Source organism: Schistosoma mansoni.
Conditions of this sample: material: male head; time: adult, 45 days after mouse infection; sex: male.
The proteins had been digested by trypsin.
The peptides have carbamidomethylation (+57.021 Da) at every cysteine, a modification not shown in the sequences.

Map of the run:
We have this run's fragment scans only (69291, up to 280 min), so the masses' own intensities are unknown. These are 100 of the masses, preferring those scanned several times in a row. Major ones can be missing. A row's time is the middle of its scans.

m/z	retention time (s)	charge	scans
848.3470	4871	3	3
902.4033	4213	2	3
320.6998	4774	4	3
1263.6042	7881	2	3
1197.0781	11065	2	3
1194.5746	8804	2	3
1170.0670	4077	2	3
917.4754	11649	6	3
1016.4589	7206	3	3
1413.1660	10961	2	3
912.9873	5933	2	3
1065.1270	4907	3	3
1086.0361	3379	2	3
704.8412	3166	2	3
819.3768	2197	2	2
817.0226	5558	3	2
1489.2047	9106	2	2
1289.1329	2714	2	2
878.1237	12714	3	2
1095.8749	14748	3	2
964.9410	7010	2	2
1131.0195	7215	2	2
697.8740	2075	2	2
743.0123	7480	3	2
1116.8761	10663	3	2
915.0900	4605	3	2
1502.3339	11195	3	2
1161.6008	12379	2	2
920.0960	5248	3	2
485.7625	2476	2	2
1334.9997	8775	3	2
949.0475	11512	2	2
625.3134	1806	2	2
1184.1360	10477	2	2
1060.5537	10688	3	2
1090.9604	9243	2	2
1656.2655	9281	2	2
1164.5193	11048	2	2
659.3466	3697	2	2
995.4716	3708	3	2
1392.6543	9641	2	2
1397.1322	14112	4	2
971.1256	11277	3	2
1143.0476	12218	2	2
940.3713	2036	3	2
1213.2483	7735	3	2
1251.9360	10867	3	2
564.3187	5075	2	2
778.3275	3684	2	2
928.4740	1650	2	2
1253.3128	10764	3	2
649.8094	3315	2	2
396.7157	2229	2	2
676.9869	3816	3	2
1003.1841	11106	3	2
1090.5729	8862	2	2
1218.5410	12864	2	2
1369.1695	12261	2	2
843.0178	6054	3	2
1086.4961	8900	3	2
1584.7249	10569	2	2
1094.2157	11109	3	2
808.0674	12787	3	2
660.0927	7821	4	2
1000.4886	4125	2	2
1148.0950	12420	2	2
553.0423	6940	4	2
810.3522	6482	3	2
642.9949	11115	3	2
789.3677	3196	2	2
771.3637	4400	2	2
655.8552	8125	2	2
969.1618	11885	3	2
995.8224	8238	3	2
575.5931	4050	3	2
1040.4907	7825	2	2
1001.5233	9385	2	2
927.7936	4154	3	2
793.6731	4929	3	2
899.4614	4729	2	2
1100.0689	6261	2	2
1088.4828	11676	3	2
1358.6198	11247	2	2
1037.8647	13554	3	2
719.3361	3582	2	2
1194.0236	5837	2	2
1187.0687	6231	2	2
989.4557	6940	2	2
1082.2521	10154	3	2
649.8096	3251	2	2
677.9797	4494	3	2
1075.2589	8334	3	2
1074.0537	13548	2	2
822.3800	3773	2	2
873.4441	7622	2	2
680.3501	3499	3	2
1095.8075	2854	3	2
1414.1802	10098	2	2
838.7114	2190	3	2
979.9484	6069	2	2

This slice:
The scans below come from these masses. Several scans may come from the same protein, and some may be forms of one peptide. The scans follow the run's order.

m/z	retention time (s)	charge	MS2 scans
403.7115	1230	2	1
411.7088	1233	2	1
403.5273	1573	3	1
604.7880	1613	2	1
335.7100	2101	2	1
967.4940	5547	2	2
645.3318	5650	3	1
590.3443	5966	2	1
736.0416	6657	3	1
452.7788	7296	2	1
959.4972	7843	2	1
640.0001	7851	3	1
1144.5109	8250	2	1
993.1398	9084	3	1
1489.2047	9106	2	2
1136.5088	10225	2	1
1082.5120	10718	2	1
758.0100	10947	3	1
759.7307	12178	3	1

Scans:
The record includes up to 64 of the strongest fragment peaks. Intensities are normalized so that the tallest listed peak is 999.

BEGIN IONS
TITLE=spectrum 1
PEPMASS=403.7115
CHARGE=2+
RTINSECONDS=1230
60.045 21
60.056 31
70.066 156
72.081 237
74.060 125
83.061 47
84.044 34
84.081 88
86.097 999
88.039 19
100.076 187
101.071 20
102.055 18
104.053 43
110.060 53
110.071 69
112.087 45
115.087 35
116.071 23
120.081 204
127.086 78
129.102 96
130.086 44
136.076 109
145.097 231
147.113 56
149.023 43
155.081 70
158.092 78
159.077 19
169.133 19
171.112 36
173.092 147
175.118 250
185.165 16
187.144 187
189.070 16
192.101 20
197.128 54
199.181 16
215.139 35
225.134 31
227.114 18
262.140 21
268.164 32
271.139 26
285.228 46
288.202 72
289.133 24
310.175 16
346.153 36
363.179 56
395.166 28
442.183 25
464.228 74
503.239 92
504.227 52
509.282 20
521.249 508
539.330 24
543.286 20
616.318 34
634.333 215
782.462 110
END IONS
Hits:
  ATLGTGMR - almost certain, 99%
Fragment matches: 86.097 is imm L/I; 521.249 is y(5); 175.118 is y(1); 145.097 is a(2); 634.333 is y(6); 187.144 is int TL-CO; 173.092 is b(2); 74.060 is imm T; 503.239 is y(5)-H2O; 158.092 is y(1)-NH3; 464.228 is y(4); 155.081 is b(2)-H2O; 363.179 is y(3); 197.128 is int TL-H2O; 504.227 is y(5)-NH3; 112.087 is imm R-NH3; 104.053 is imm M; 346.153 is y(3)-NH3; 171.112 is int LG; 215.139 is int TL; 616.318 is y(6)-H2O; 268.164 is b(3)-H2O; 289.133 is y(2)-NH3; 159.077 is int GT; 189.070 is int GM

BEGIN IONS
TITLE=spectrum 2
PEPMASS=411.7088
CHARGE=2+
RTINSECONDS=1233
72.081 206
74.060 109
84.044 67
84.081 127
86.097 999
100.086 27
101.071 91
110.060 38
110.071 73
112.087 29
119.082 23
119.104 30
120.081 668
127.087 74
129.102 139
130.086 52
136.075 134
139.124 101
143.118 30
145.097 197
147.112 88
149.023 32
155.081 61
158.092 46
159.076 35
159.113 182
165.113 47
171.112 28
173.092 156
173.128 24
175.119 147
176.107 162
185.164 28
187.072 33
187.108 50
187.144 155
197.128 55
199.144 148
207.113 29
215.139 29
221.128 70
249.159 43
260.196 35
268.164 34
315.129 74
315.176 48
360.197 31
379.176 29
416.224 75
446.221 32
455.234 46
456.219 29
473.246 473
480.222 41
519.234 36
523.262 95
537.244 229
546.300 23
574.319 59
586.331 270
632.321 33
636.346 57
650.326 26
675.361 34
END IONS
Against scan 1, the neutral mass is about 15.99 Da heavier. Recurring here: scan 1's b(2) and y(1). Moved by the same mass: that scan's y(3) to 379.176, y(4) to 480.222, y(5) to 537.244, y(6) to 650.326.
Hits:
  ATLGTGM[+15.9949]R - almost certain, 99%
Fragment matches: 86.097 is imm L/I; 473.246 is y(5)-CH4SO; 586.331 is y(6)-CH4SO; 537.244 is y(5); 145.097 is a(2); 173.092 is b(2); 175.119 is y(1); 74.060 is imm T; 416.224 is y(4)-CH4SO; 155.081 is b(2)-H2O; 315.176 is y(3)-CH4SO; 158.092 is y(1)-NH3; 480.222 is y(4); 519.234 is y(5)-H2O; 268.164 is b(3)-H2O; 632.321 is y(6)-H2O; 112.087 is imm R-NH3; 379.176 is y(3); 650.326 is y(6)

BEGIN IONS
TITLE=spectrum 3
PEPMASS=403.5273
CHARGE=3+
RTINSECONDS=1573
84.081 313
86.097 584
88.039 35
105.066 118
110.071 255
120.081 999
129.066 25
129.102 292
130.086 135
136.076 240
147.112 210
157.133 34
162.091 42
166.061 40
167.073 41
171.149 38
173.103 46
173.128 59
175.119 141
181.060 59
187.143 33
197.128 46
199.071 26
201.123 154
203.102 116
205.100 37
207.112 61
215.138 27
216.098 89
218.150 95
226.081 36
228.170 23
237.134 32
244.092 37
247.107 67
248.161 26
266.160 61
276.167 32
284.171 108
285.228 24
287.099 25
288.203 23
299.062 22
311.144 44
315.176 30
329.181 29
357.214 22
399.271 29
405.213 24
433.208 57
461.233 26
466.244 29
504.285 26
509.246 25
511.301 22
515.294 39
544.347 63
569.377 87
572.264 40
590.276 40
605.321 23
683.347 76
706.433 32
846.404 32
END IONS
Hits:
  FSQYGDNLHK - almost certain, 99%
Fragment matches: 120.081 is imm F; 86.097 is imm L/I; 84.081 is imm K-NH3; 129.102 is y(1)-H2O; 110.071 is imm H; 136.076 is imm Y; 147.112 is y(1); 130.086 is y(1)-NH3; 284.171 is y(2); 216.098 is int SQ; 683.347 is y(6); 266.160 is y(2)-H2O; 207.112 is a(2); 88.039 is imm D; 846.404 is y(7); 287.099 is int GDN; 511.301 is y(4)

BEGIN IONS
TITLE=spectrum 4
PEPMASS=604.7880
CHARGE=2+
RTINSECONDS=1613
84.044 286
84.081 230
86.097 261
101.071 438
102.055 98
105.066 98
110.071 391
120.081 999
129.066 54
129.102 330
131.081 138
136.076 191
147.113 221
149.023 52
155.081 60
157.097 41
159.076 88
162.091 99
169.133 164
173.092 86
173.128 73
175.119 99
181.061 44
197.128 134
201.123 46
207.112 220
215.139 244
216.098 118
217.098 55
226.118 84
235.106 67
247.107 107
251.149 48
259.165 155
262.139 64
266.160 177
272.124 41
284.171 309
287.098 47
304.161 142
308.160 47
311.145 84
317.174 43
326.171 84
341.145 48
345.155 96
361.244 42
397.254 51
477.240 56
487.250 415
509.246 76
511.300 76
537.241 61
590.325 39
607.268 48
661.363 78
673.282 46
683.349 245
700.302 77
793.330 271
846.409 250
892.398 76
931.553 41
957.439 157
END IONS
Same neutral mass as scan 3, at another charge. Shared peaks include that scan's y(1), y(2), y(4), y(6) and y(7).
Hits:
  FSQYGDNLHK - almost certain, 99%
Fragment matches: 120.081 is imm F; 101.071 is imm Q; 110.071 is imm H; 129.102 is y(1)-H2O; 284.171 is y(2); 84.044 is imm Q-NH3; 86.097 is imm L/I; 846.409 is y(7); 683.349 is y(6); 84.081 is imm K-NH3; 147.113 is y(1); 207.112 is a(2); 136.076 is imm Y; 266.160 is y(2)-H2O; 957.439 is y(8)-NH3; 345.155 is b(3)-H2O; 511.300 is y(4); 235.106 is b(2); 217.098 is b(2)-H2O; 397.254 is y(3); 287.098 is int GDN

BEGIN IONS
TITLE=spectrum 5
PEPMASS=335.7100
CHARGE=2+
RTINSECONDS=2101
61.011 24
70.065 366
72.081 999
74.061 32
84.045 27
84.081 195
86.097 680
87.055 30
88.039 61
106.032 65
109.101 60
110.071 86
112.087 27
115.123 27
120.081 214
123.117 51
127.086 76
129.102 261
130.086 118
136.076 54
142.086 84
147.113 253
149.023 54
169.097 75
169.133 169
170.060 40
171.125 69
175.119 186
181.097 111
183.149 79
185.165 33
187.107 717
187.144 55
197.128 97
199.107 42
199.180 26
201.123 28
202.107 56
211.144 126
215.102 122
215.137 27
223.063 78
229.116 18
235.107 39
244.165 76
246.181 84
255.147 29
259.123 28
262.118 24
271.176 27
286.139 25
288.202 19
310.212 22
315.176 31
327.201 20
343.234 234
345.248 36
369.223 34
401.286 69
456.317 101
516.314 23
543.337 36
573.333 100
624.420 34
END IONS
Hits: no reliable match

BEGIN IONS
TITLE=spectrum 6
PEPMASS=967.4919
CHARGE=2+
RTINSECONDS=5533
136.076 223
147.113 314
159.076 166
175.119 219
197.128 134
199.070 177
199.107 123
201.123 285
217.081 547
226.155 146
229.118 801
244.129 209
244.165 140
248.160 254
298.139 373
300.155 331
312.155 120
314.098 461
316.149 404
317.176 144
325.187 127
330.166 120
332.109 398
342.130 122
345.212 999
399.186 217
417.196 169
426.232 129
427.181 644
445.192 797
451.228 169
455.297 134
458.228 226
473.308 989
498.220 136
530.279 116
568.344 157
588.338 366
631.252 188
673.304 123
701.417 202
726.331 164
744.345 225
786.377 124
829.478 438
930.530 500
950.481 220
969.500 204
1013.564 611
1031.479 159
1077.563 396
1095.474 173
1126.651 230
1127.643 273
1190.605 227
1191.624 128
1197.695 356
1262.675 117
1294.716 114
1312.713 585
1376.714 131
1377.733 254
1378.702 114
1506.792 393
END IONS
Hits:
  IDSEIDALM[+15.9949]TGALDKPTK - almost certain, 99%
Fragment matches: 345.212 is y(3); 473.308 is y(4); 229.118 is b(2); 445.192 is b(4); 427.181 is b(4)-H2O; 1013.564 is y(10)-CH4SO; 1312.713 is y(13)-CH4SO; 217.081 is int SE; 930.530 is y(9); 314.098 is int DSE-H2O; 829.478 is y(8); 316.149 is b(3); 332.109 is int DSE; 1077.563 is y(10); 298.139 is b(3)-H2O; 588.338 is y(5); 300.155 is int IDA; 147.113 is y(1); 201.123 is a(2); 248.160 is y(2); 1126.651 is y(11)-CH4SO; 744.345 is b(7); 244.129 is int DK; 701.417 is y(6); 199.070 is int SE-H2O; 417.196 is a(4); 159.076 is int TG; 726.331 is b(7)-H2O; 226.155 is int KP; 455.297 is y(4)-H2O; 1376.714 is y(13); 786.377 is b(15)-H2O(2+); 673.304 is b(6); 199.107 is int PT; 312.155 is int SEI-H2O; 330.166 is int SEI; 530.279 is y(10)-H2O(2+)

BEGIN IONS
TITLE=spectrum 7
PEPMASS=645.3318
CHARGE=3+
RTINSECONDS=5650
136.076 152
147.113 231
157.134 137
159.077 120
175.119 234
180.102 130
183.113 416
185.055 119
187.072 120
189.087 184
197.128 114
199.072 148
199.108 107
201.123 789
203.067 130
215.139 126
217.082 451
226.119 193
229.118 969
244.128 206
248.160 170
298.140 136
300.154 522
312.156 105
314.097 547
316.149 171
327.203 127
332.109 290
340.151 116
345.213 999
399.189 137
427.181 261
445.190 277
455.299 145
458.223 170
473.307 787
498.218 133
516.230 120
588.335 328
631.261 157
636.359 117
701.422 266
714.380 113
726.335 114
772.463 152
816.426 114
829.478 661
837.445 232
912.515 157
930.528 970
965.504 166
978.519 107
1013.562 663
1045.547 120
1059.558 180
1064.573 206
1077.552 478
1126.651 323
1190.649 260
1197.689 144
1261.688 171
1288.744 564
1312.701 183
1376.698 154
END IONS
Same neutral mass as scan 6, in a different charge state, but 2 min later. Shared peaks include that scan's y(3), y(4), y(5), y(6), y(8), y(9), y(10) and y(13).
Hits:
  IDSEIDALM[+15.9949]TGALDKPTK - almost certain, 99%
Fragment matches: 345.213 is y(3); 930.528 is y(9); 229.118 is b(2); 201.123 is a(2); 473.307 is y(4); 1013.562 is y(10)-CH4SO; 829.478 is y(8); 314.097 is int DSE-H2O; 300.154 is int IDA; 1077.552 is y(10); 217.082 is int SE; 588.335 is y(5); 1126.651 is y(11)-CH4SO; 332.109 is int DSE; 445.190 is b(4); 701.422 is y(6); 427.181 is b(4)-H2O; 1190.649 is y(11); 147.113 is y(1); 244.128 is int DK; 189.087 is int SE-CO; 1312.701 is y(13)-CH4SO; 1059.558 is y(10)-H2O; 1261.688 is y(12); 316.149 is b(3); 248.160 is y(2); 912.515 is y(9)-H2O; 1376.698 is y(13); 772.463 is y(7); 199.072 is int SE-H2O; 455.299 is y(4)-H2O; 1197.689 is y(12)-CH4SO; 298.140 is b(3)-H2O; 203.067 is int DS; 327.203 is y(3)-H2O; 159.077 is int TG; 187.072 is int DA; 185.055 is int DS-H2O; 726.335 is b(7)-H2O; 199.108 is int PT

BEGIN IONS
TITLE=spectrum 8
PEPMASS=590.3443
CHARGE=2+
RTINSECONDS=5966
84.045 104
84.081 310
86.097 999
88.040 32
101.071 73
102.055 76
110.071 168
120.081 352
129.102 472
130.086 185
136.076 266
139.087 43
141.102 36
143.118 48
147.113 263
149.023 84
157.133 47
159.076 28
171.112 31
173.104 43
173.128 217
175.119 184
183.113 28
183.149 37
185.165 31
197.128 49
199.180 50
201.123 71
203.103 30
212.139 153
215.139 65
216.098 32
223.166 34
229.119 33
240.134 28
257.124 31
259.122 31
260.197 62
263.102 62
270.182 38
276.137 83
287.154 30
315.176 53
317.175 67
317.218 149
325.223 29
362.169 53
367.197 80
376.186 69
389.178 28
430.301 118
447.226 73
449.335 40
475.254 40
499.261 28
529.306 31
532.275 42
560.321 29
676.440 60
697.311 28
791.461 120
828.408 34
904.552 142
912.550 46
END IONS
Hits:
  M[+15.9949]KLDFVLGLK - almost certain, 99%
Fragment matches: 86.097 is imm L/I; 129.102 is y(1)-H2O; 120.081 is imm F; 84.081 is imm K-NH3; 147.113 is y(1); 130.086 is y(1)-NH3; 212.139 is b(2)-CH4SO; 317.218 is y(3); 904.552 is y(8); 791.461 is y(7); 430.301 is y(4); 276.137 is b(2); 376.186 is int LDF; 260.197 is y(2); 676.440 is y(6); 362.169 is int DFV; 475.254 is int LDFV; 270.182 is int VLG; 88.040 is imm D; 325.223 is b(3)-CH4SO

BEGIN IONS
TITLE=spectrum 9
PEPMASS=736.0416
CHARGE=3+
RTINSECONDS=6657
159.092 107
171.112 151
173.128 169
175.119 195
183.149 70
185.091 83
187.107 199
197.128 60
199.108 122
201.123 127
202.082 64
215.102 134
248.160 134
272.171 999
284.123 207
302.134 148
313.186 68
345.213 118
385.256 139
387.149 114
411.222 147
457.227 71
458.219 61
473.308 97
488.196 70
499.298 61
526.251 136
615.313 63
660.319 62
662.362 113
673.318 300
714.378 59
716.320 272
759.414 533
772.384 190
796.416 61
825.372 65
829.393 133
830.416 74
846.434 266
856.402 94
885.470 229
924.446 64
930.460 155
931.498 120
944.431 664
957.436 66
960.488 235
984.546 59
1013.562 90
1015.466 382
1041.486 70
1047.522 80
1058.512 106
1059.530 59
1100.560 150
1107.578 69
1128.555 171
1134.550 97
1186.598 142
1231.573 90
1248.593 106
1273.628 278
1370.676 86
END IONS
Hits:
  DRIDSEIDALM[+15.9949]TGALDKPTK at M+1 - highly likely, 90%
Fragment matches: 944.431 is b(8); 1015.466 is b(9); 716.320 is b(6); 1128.555 is b(10); 1100.560 is a(10); 248.160 is y(2); 345.213 is y(3); 473.308 is y(4); 1013.562 is y(10)-CH4SO; 714.378 is prec-CH4SO(3+)

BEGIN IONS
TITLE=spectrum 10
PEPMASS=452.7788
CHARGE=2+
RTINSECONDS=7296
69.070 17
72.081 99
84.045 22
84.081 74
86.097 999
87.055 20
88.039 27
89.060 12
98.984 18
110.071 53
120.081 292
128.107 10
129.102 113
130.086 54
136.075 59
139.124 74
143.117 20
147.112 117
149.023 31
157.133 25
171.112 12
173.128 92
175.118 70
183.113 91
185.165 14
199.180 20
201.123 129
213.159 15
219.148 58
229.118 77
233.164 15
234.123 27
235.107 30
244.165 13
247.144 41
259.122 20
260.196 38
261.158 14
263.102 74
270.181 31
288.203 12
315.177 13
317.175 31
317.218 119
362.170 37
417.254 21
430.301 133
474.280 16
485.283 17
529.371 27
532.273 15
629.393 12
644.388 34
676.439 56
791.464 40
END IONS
Against scan 8, this peptide measures about 275.13 Da lighter. The peaks in common include scan 8's y(1), y(2), y(3), y(4), y(6) and y(7).
Hits:
  LDFVLGLK - almost certain, 99%
Fragment matches: 86.097 is imm L/I; 120.081 is imm F; 430.301 is y(4); 201.123 is a(2); 317.218 is y(3); 147.112 is y(1); 129.102 is y(1)-H2O; 72.081 is imm V; 229.118 is b(2); 84.081 is imm K-NH3; 263.102 is int DF; 219.148 is int FV-CO; 676.439 is y(6); 130.086 is y(1)-NH3; 247.144 is int FV; 791.464 is y(7); 260.196 is y(2); 362.170 is int DFV; 270.181 is int VLG; 235.107 is int DF-CO; 529.371 is y(5); 88.039 is imm D; 143.117 is int LG-CO; 213.159 is int VL; 185.165 is int VL-CO; 171.112 is int LG

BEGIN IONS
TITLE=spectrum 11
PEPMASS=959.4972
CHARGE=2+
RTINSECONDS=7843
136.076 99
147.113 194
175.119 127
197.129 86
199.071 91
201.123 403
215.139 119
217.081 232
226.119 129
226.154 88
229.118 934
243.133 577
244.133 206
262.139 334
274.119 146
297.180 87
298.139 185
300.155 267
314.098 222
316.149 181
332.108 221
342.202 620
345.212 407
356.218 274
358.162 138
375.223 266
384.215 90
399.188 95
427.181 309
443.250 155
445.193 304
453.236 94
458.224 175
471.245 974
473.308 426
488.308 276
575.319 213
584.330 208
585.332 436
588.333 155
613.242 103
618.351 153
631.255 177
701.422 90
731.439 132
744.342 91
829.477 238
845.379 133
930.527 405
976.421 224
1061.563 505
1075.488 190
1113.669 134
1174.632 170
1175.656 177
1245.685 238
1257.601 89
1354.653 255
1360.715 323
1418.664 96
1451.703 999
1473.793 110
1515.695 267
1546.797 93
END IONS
Against scan 6, this peptide measures about 15.99 Da lighter. Recurring here: scan 6's b(7), y(1), y(3), y(4), y(5), y(6), y(8) and y(9). Shifted by that mass: that scan's y(10) to 1061.563, y(13) to 1360.715.
Hits:
  IDSEIDALMTGALDKPTK - almost certain, 99%
Fragment matches: 229.118 is b(2); 1061.563 is y(10); 473.308 is y(4); 345.212 is y(3); 930.527 is y(9); 201.123 is a(2); 1360.715 is y(13); 427.181 is b(4)-H2O; 445.193 is b(4); 300.155 is int IDA; 1245.685 is y(12); 829.477 is y(8); 314.098 is int DSE-H2O; 332.108 is int DSE; 147.113 is y(1); 298.139 is b(3)-H2O; 316.149 is b(3); 588.333 is y(5); 358.162 is int EID; 1473.793 is y(14); 744.342 is b(7); 701.422 is y(6)
Looks chimeric with: FSGIPPM[+15.9949]VVMYSQYER (2+, m/z 960.46): 175.119 is y(1); 845.379 is y(6); 976.421 is y(7); 1075.488 is y(8); 1515.695 is y(12)

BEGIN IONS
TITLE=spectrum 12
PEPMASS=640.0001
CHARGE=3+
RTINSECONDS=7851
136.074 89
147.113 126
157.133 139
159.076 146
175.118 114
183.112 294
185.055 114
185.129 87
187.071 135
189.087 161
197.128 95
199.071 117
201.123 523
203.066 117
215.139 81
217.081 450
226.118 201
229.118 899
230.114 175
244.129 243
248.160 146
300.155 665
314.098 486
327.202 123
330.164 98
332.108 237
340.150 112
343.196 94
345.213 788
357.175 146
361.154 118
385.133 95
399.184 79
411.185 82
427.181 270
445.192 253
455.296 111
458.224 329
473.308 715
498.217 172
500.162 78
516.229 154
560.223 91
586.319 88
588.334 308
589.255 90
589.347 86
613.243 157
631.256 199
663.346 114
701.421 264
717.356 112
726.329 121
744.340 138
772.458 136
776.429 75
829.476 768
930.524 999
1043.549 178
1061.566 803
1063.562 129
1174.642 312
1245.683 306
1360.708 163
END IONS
Same neutral mass as scan 11, at another charge and at about the same time. Recurring here: scan 11's y(4), y(5), y(6), y(8), y(9), y(10), y(12) and y(13).
Hits:
  IDSEIDALMTGALDKPTK - almost certain, 99%
Fragment matches: 930.524 is y(9); 229.118 is b(2); 1061.566 is y(10); 345.213 is y(3); 829.476 is y(8); 473.308 is y(4); 300.155 is int IDA; 201.123 is a(2); 314.098 is int DSE-H2O; 217.081 is int SE; 1174.642 is y(11); 588.334 is y(5); 1245.683 is y(12); 427.181 is b(4)-H2O; 701.421 is y(6); 445.192 is b(4); 244.129 is int DK; 332.108 is int DSE; 1043.549 is y(10)-H2O; 230.114 is int TGA; 1360.708 is y(13); 189.087 is int SE-CO; 248.160 is y(2); 159.076 is int TG; 357.175 is int GALD; 157.133 is int AL-CO; 744.340 is b(7); 772.458 is y(7); 187.071 is int DA; 147.113 is y(1); 327.202 is y(3)-H2O; 726.329 is b(7)-H2O; 361.154 is int MTGA; 199.071 is int SE-H2O; 203.066 is int DS; 185.055 is int DS-H2O; 455.296 is y(4)-H2O; 330.164 is int SEI; 343.196 is int TGAL; 185.129 is int AL

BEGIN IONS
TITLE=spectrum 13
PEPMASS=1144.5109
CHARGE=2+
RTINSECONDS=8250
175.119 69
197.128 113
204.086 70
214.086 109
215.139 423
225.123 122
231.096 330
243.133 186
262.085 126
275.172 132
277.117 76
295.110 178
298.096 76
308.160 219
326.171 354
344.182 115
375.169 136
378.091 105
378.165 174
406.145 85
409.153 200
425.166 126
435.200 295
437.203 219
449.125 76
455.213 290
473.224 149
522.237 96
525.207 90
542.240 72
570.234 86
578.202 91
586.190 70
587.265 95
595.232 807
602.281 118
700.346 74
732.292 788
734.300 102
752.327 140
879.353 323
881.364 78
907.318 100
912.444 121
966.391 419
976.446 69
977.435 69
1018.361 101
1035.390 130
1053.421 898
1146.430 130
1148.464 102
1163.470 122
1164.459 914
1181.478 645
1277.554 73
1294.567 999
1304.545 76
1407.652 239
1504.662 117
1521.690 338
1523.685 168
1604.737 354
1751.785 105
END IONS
Hits:
  EITEFM[+15.9949]NLIQSSFHCCGAK - almost certain, 99%
Fragment matches: 1294.567 is y(11); 1164.459 is y(10)-NH3; 1053.421 is y(9); 595.232 is y(5); 732.292 is y(6); 1181.478 is y(10); 215.139 is a(2); 966.391 is y(8); 1604.737 is y(14)-CH4SO; 326.171 is b(3)-H2O; 1521.690 is y(13); 231.096 is int TE; 879.353 is y(7); 435.200 is y(4); 455.213 is b(4)-H2O; 1407.652 is y(12); 409.153 is int FM[+15.9949]N; 243.133 is b(2); 295.110 is int FM[+15.9949]; 378.165 is int TEF; 473.224 is b(4); 375.169 is int M[+15.9949]NL; 275.172 is y(3); 262.085 is int M[+15.9949]N; 225.123 is b(2)-H2O; 1163.470 is y(10)-H2O; 602.281 is b(5)-H2O; 1504.662 is y(13)-NH3; 344.182 is b(3); 378.091 is int CCG; 1751.785 is y(15)-CH4SO; 522.237 is int FM[+15.9949]NL; 578.202 is y(5)-NH3; 881.364 is b(7); 298.096 is int HC; 449.125 is int CCGA; 277.117 is int EF; 977.435 is b(8)-NH3; 976.446 is b(8)-H2O

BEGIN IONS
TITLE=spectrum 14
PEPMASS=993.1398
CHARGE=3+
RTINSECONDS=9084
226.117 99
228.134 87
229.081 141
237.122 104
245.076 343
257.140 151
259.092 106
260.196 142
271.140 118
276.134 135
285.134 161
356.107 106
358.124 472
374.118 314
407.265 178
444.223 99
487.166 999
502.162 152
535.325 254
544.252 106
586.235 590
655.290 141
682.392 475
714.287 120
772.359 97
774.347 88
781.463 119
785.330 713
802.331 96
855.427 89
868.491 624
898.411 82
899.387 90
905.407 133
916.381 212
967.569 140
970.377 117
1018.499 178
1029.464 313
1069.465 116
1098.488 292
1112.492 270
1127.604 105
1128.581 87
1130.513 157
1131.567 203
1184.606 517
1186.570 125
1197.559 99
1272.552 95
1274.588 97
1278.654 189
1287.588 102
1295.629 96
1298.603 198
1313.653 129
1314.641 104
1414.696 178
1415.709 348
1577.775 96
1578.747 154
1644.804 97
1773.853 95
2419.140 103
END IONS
Hits:
  GNVPASCKEENLTYTEGCVSVFGAFLK - almost certain, 99%
Fragment matches: 868.491 is y(8); 1184.606 is y(11); 682.392 is y(6); 535.325 is y(5); 407.265 is y(3); 1414.696 is y(13); 260.196 is y(2); 967.569 is y(9); 276.134 is int FGA; 1313.653 is y(12); 781.463 is y(7); 271.140 is b(3); 544.252 is int PASCK; 1127.604 is y(10); 1295.629 is y(12)-H2O; 1577.775 is y(14)

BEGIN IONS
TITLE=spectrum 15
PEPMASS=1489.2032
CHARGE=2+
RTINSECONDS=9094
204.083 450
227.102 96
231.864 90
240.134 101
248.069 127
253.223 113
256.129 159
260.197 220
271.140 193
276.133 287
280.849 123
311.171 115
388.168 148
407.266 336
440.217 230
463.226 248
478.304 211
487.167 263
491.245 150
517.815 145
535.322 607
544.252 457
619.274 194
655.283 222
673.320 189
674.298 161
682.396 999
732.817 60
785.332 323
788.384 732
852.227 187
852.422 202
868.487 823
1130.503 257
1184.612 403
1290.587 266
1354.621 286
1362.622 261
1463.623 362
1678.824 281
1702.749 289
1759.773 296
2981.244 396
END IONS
The same neutral mass as scan 14, at another charge and at about the same time. Recurring here: scan 14's b(3), y(2), y(3), y(5), y(6), y(8) and y(11).
Hits:
  GNVPASCKEENLTYTEGCVSVFGAFLK - highly likely, 90%
Fragment matches: 682.396 is y(6); 868.487 is y(8); 535.322 is y(5); 544.252 is int PASCK; 1184.612 is y(11); 407.266 is y(3); 276.133 is int FGA; 1678.824 is y(15); 260.197 is y(2); 478.304 is y(4); 271.140 is b(3); 256.129 is int PAS; 311.171 is int NVP

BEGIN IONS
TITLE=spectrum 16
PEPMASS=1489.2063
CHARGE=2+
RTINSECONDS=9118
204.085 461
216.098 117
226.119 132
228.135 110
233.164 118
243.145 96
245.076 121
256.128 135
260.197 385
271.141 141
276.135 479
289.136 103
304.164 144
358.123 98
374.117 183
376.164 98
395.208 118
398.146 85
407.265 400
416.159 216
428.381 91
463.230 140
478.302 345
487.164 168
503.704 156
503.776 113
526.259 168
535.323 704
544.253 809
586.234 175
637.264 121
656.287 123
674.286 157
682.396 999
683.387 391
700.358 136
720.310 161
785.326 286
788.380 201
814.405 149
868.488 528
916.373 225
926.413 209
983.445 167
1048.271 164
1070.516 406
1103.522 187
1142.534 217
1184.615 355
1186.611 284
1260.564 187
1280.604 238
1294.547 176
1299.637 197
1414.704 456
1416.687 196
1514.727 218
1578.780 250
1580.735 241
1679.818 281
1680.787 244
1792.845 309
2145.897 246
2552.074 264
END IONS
Same neutral mass as scan 14, in a different charge state. The peaks in common include that scan's b(3), y(2), y(3), y(5), y(6), y(8), y(11) and y(13).
Hits:
  GNVPASCKEENLTYTEGCVSVFGAFLK - highly likely, 90%
Fragment matches: 682.396 is y(6); 544.253 is int PASCK; 535.323 is y(5); 868.488 is y(8); 276.135 is int FGA; 1414.704 is y(13); 407.265 is y(3); 260.197 is y(2); 1184.615 is y(11); 478.302 is y(4); 416.159 is int PASC; 526.259 is b(6); 304.164 is int VFG; 271.141 is b(3); 256.128 is int PAS; 376.164 is int SCK; 243.145 is a(3)

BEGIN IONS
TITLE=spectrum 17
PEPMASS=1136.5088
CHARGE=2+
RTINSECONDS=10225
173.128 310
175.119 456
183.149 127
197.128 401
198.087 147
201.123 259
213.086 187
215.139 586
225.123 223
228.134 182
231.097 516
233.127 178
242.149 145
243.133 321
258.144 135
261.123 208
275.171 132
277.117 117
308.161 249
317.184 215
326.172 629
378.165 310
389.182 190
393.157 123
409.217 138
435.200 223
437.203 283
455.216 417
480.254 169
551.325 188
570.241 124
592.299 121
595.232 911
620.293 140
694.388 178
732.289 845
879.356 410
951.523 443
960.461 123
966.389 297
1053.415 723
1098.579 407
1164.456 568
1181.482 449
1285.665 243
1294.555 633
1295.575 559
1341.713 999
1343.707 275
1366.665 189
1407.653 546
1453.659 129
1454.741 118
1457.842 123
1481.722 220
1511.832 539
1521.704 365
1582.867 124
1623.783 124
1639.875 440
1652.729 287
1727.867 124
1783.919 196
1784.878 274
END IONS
Compared with scan 13, this peptide measures about 16.00 Da lighter. The peaks in common include that scan's y(6), y(7), y(8), y(9), y(10), y(11), y(12) and y(13).
Hits:
  EITEFMNLIQSSFHCCGAK - almost certain, 99%
Fragment matches: 595.232 is y(5); 732.289 is y(6); 1053.415 is y(9); 1294.555 is y(11); 326.172 is b(3)-H2O; 215.139 is a(2); 1164.456 is y(10)-NH3; 1407.653 is y(12); 231.097 is int TE; 1181.482 is y(10); 455.216 is b(4)-H2O; 879.356 is y(7); 1521.704 is y(13); 243.133 is b(2); 378.165 is int TEF; 966.389 is y(8); 1652.729 is y(14); 201.123 is y(2)-NH3; 225.123 is b(2)-H2O; 435.200 is y(4); 213.086 is int TE-H2O; 228.134 is int NL; 242.149 is int IQ; 620.293 is b(5); 258.144 is y(3)-NH3; 275.171 is y(3); 960.461 is b(8)-H2O; 393.157 is int FMN; 592.299 is a(5); 277.117 is int EF

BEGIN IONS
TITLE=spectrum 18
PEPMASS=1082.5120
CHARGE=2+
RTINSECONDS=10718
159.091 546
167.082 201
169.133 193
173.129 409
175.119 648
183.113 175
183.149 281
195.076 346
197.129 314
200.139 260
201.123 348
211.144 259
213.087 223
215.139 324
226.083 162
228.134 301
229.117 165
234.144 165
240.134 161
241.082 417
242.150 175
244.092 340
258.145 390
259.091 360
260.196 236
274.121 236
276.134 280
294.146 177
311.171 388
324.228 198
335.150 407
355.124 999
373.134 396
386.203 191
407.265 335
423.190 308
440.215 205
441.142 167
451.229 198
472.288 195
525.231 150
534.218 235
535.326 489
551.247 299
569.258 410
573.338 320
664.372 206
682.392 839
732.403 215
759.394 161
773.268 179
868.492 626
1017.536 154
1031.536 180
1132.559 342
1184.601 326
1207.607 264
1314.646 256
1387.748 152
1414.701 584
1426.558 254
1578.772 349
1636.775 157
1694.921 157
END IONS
Against scan 15, this peptide measures about 813.38 Da lighter. The peaks in common include that scan's y(2), y(3), y(5), y(6), y(8) and y(11).
Hits:
  EENLTYTEGCVSVFGAFLK - almost certain, 99%
Fragment matches: 355.124 is b(3)-H2O; 682.392 is y(6); 868.492 is y(8); 1414.701 is y(13); 535.326 is y(5); 241.082 is b(2)-H2O; 569.258 is b(5)-H2O; 373.134 is b(3); 259.091 is b(2); 407.265 is y(3); 1184.601 is y(11); 276.134 is int FGA; 260.196 is y(2)

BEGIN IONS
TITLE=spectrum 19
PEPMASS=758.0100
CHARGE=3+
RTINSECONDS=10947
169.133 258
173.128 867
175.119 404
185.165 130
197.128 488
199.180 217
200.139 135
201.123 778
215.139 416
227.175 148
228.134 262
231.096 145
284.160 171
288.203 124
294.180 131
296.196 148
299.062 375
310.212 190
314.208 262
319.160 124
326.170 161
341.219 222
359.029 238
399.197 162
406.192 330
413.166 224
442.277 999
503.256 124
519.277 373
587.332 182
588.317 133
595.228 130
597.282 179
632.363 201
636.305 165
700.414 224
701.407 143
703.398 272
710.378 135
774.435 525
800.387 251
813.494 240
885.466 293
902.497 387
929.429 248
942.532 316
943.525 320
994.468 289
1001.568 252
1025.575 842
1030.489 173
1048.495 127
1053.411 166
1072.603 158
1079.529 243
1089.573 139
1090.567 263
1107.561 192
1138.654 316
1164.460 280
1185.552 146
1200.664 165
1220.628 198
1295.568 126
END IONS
Hits:
  EITEFMNLIQSSFHCCGAK - about even, 60%
Fragment matches: 201.123 is y(2)-NH3; 215.139 is a(2); 1164.460 is y(10)-NH3; 1053.411 is y(9); 326.170 is b(3)-H2O; 200.139 is y(2)-H2O; 595.228 is y(5)

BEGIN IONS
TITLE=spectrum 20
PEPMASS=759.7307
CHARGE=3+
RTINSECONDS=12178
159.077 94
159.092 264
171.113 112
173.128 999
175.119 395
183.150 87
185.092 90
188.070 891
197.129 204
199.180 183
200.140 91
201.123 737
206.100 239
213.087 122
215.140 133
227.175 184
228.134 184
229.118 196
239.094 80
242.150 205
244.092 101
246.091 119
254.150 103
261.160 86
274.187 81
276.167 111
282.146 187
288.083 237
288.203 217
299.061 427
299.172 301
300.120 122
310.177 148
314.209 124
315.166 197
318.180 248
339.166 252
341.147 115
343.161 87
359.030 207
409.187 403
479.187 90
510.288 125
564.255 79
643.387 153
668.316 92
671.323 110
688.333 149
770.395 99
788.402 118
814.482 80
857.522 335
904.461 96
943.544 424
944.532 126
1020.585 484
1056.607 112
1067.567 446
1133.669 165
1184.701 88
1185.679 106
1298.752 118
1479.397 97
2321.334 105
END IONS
Hits:
  TVNMSPDSFIQLALQLAHYK at M+1 - about even, 60%
  TVNMSPDSFIQ[+0.9840]LALQLAHYK - less likely, 10%
Deamidation and a 13C precursor both add about 1 Da.
Fragment matches for the first candidate: 173.128 is a(2); 201.123 is b(2); 943.544 is y(8); 315.166 is b(3); 688.333 is int PDSFIQ; 310.177 is y(2); 300.120 is int SPD; 1056.607 is y(9); 1184.701 is y(10)

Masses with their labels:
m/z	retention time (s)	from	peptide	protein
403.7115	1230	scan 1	ATLGTGMR	23 kDa integral membrane protein (P19331)
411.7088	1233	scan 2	ATLGTGM[+15.9949]R	23 kDa integral membrane protein (P19331)
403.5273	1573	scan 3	FSQYGDNLHK	23 kDa integral membrane protein (P19331)
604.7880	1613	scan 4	FSQYGDNLHK	23 kDa integral membrane protein (P19331)
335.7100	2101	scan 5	not assigned	-
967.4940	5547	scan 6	IDSEIDALM[+15.9949]TGALDKPTK	23 kDa integral membrane protein (P19331)
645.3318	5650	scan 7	IDSEIDALM[+15.9949]TGALDKPTK	23 kDa integral membrane protein (P19331)
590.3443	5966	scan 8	M[+15.9949]KLDFVLGLK	Small ribosomal subunit protein uS4 (G4VTQ8)
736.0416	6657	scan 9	DRIDSEIDALM[+15.9949]TGALDKPTK at M+1	23 kDa integral membrane protein (P19331)
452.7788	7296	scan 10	LDFVLGLK	Small ribosomal subunit protein uS4 (G4VTQ8)
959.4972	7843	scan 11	IDSEIDALMTGALDKPTK	23 kDa integral membrane protein (P19331)
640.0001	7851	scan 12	IDSEIDALMTGALDKPTK	23 kDa integral membrane protein (P19331)
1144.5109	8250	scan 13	EITEFM[+15.9949]NLIQSSFHCCGAK	23 kDa integral membrane protein (P19331)
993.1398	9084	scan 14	GNVPASCKEENLTYTEGCVSVFGAFLK	23 kDa integral membrane protein (P19331)
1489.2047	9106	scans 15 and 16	GNVPASCKEENLTYTEGCVSVFGAFLK	23 kDa integral membrane protein (P19331)
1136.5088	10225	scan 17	EITEFMNLIQSSFHCCGAK	23 kDa integral membrane protein (P19331)
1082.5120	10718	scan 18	EENLTYTEGCVSVFGAFLK	23 kDa integral membrane protein (P19331)
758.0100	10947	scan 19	EITEFMNLIQSSFHCCGAK (uncertain)	23 kDa integral membrane protein (P19331), if the peptide is right
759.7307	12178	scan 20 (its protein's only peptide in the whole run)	TVNMSPDSFIQLALQLAHYK at M+1 (uncertain)	Choline O-acetyltransferase (A0A3Q0KP43), if the peptide is right (rests on one peptide)

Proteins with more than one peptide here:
- Scans 1, 2, 3, 4, 6, 7, 9, 11, 12, 13, 14, 15, 16, 17 and 18: 7 peptides of 23 kDa integral membrane protein (P19331). These scans cover residues 2-9, 40-49, 110-148 and 155-181 of its 218 residues. Scan 19 may belong here too.
- Scans 8 and 10: 2 peptides of Small ribosomal subunit protein uS4 (G4VTQ8). These scans cover residues 91-100 of its 192 residues.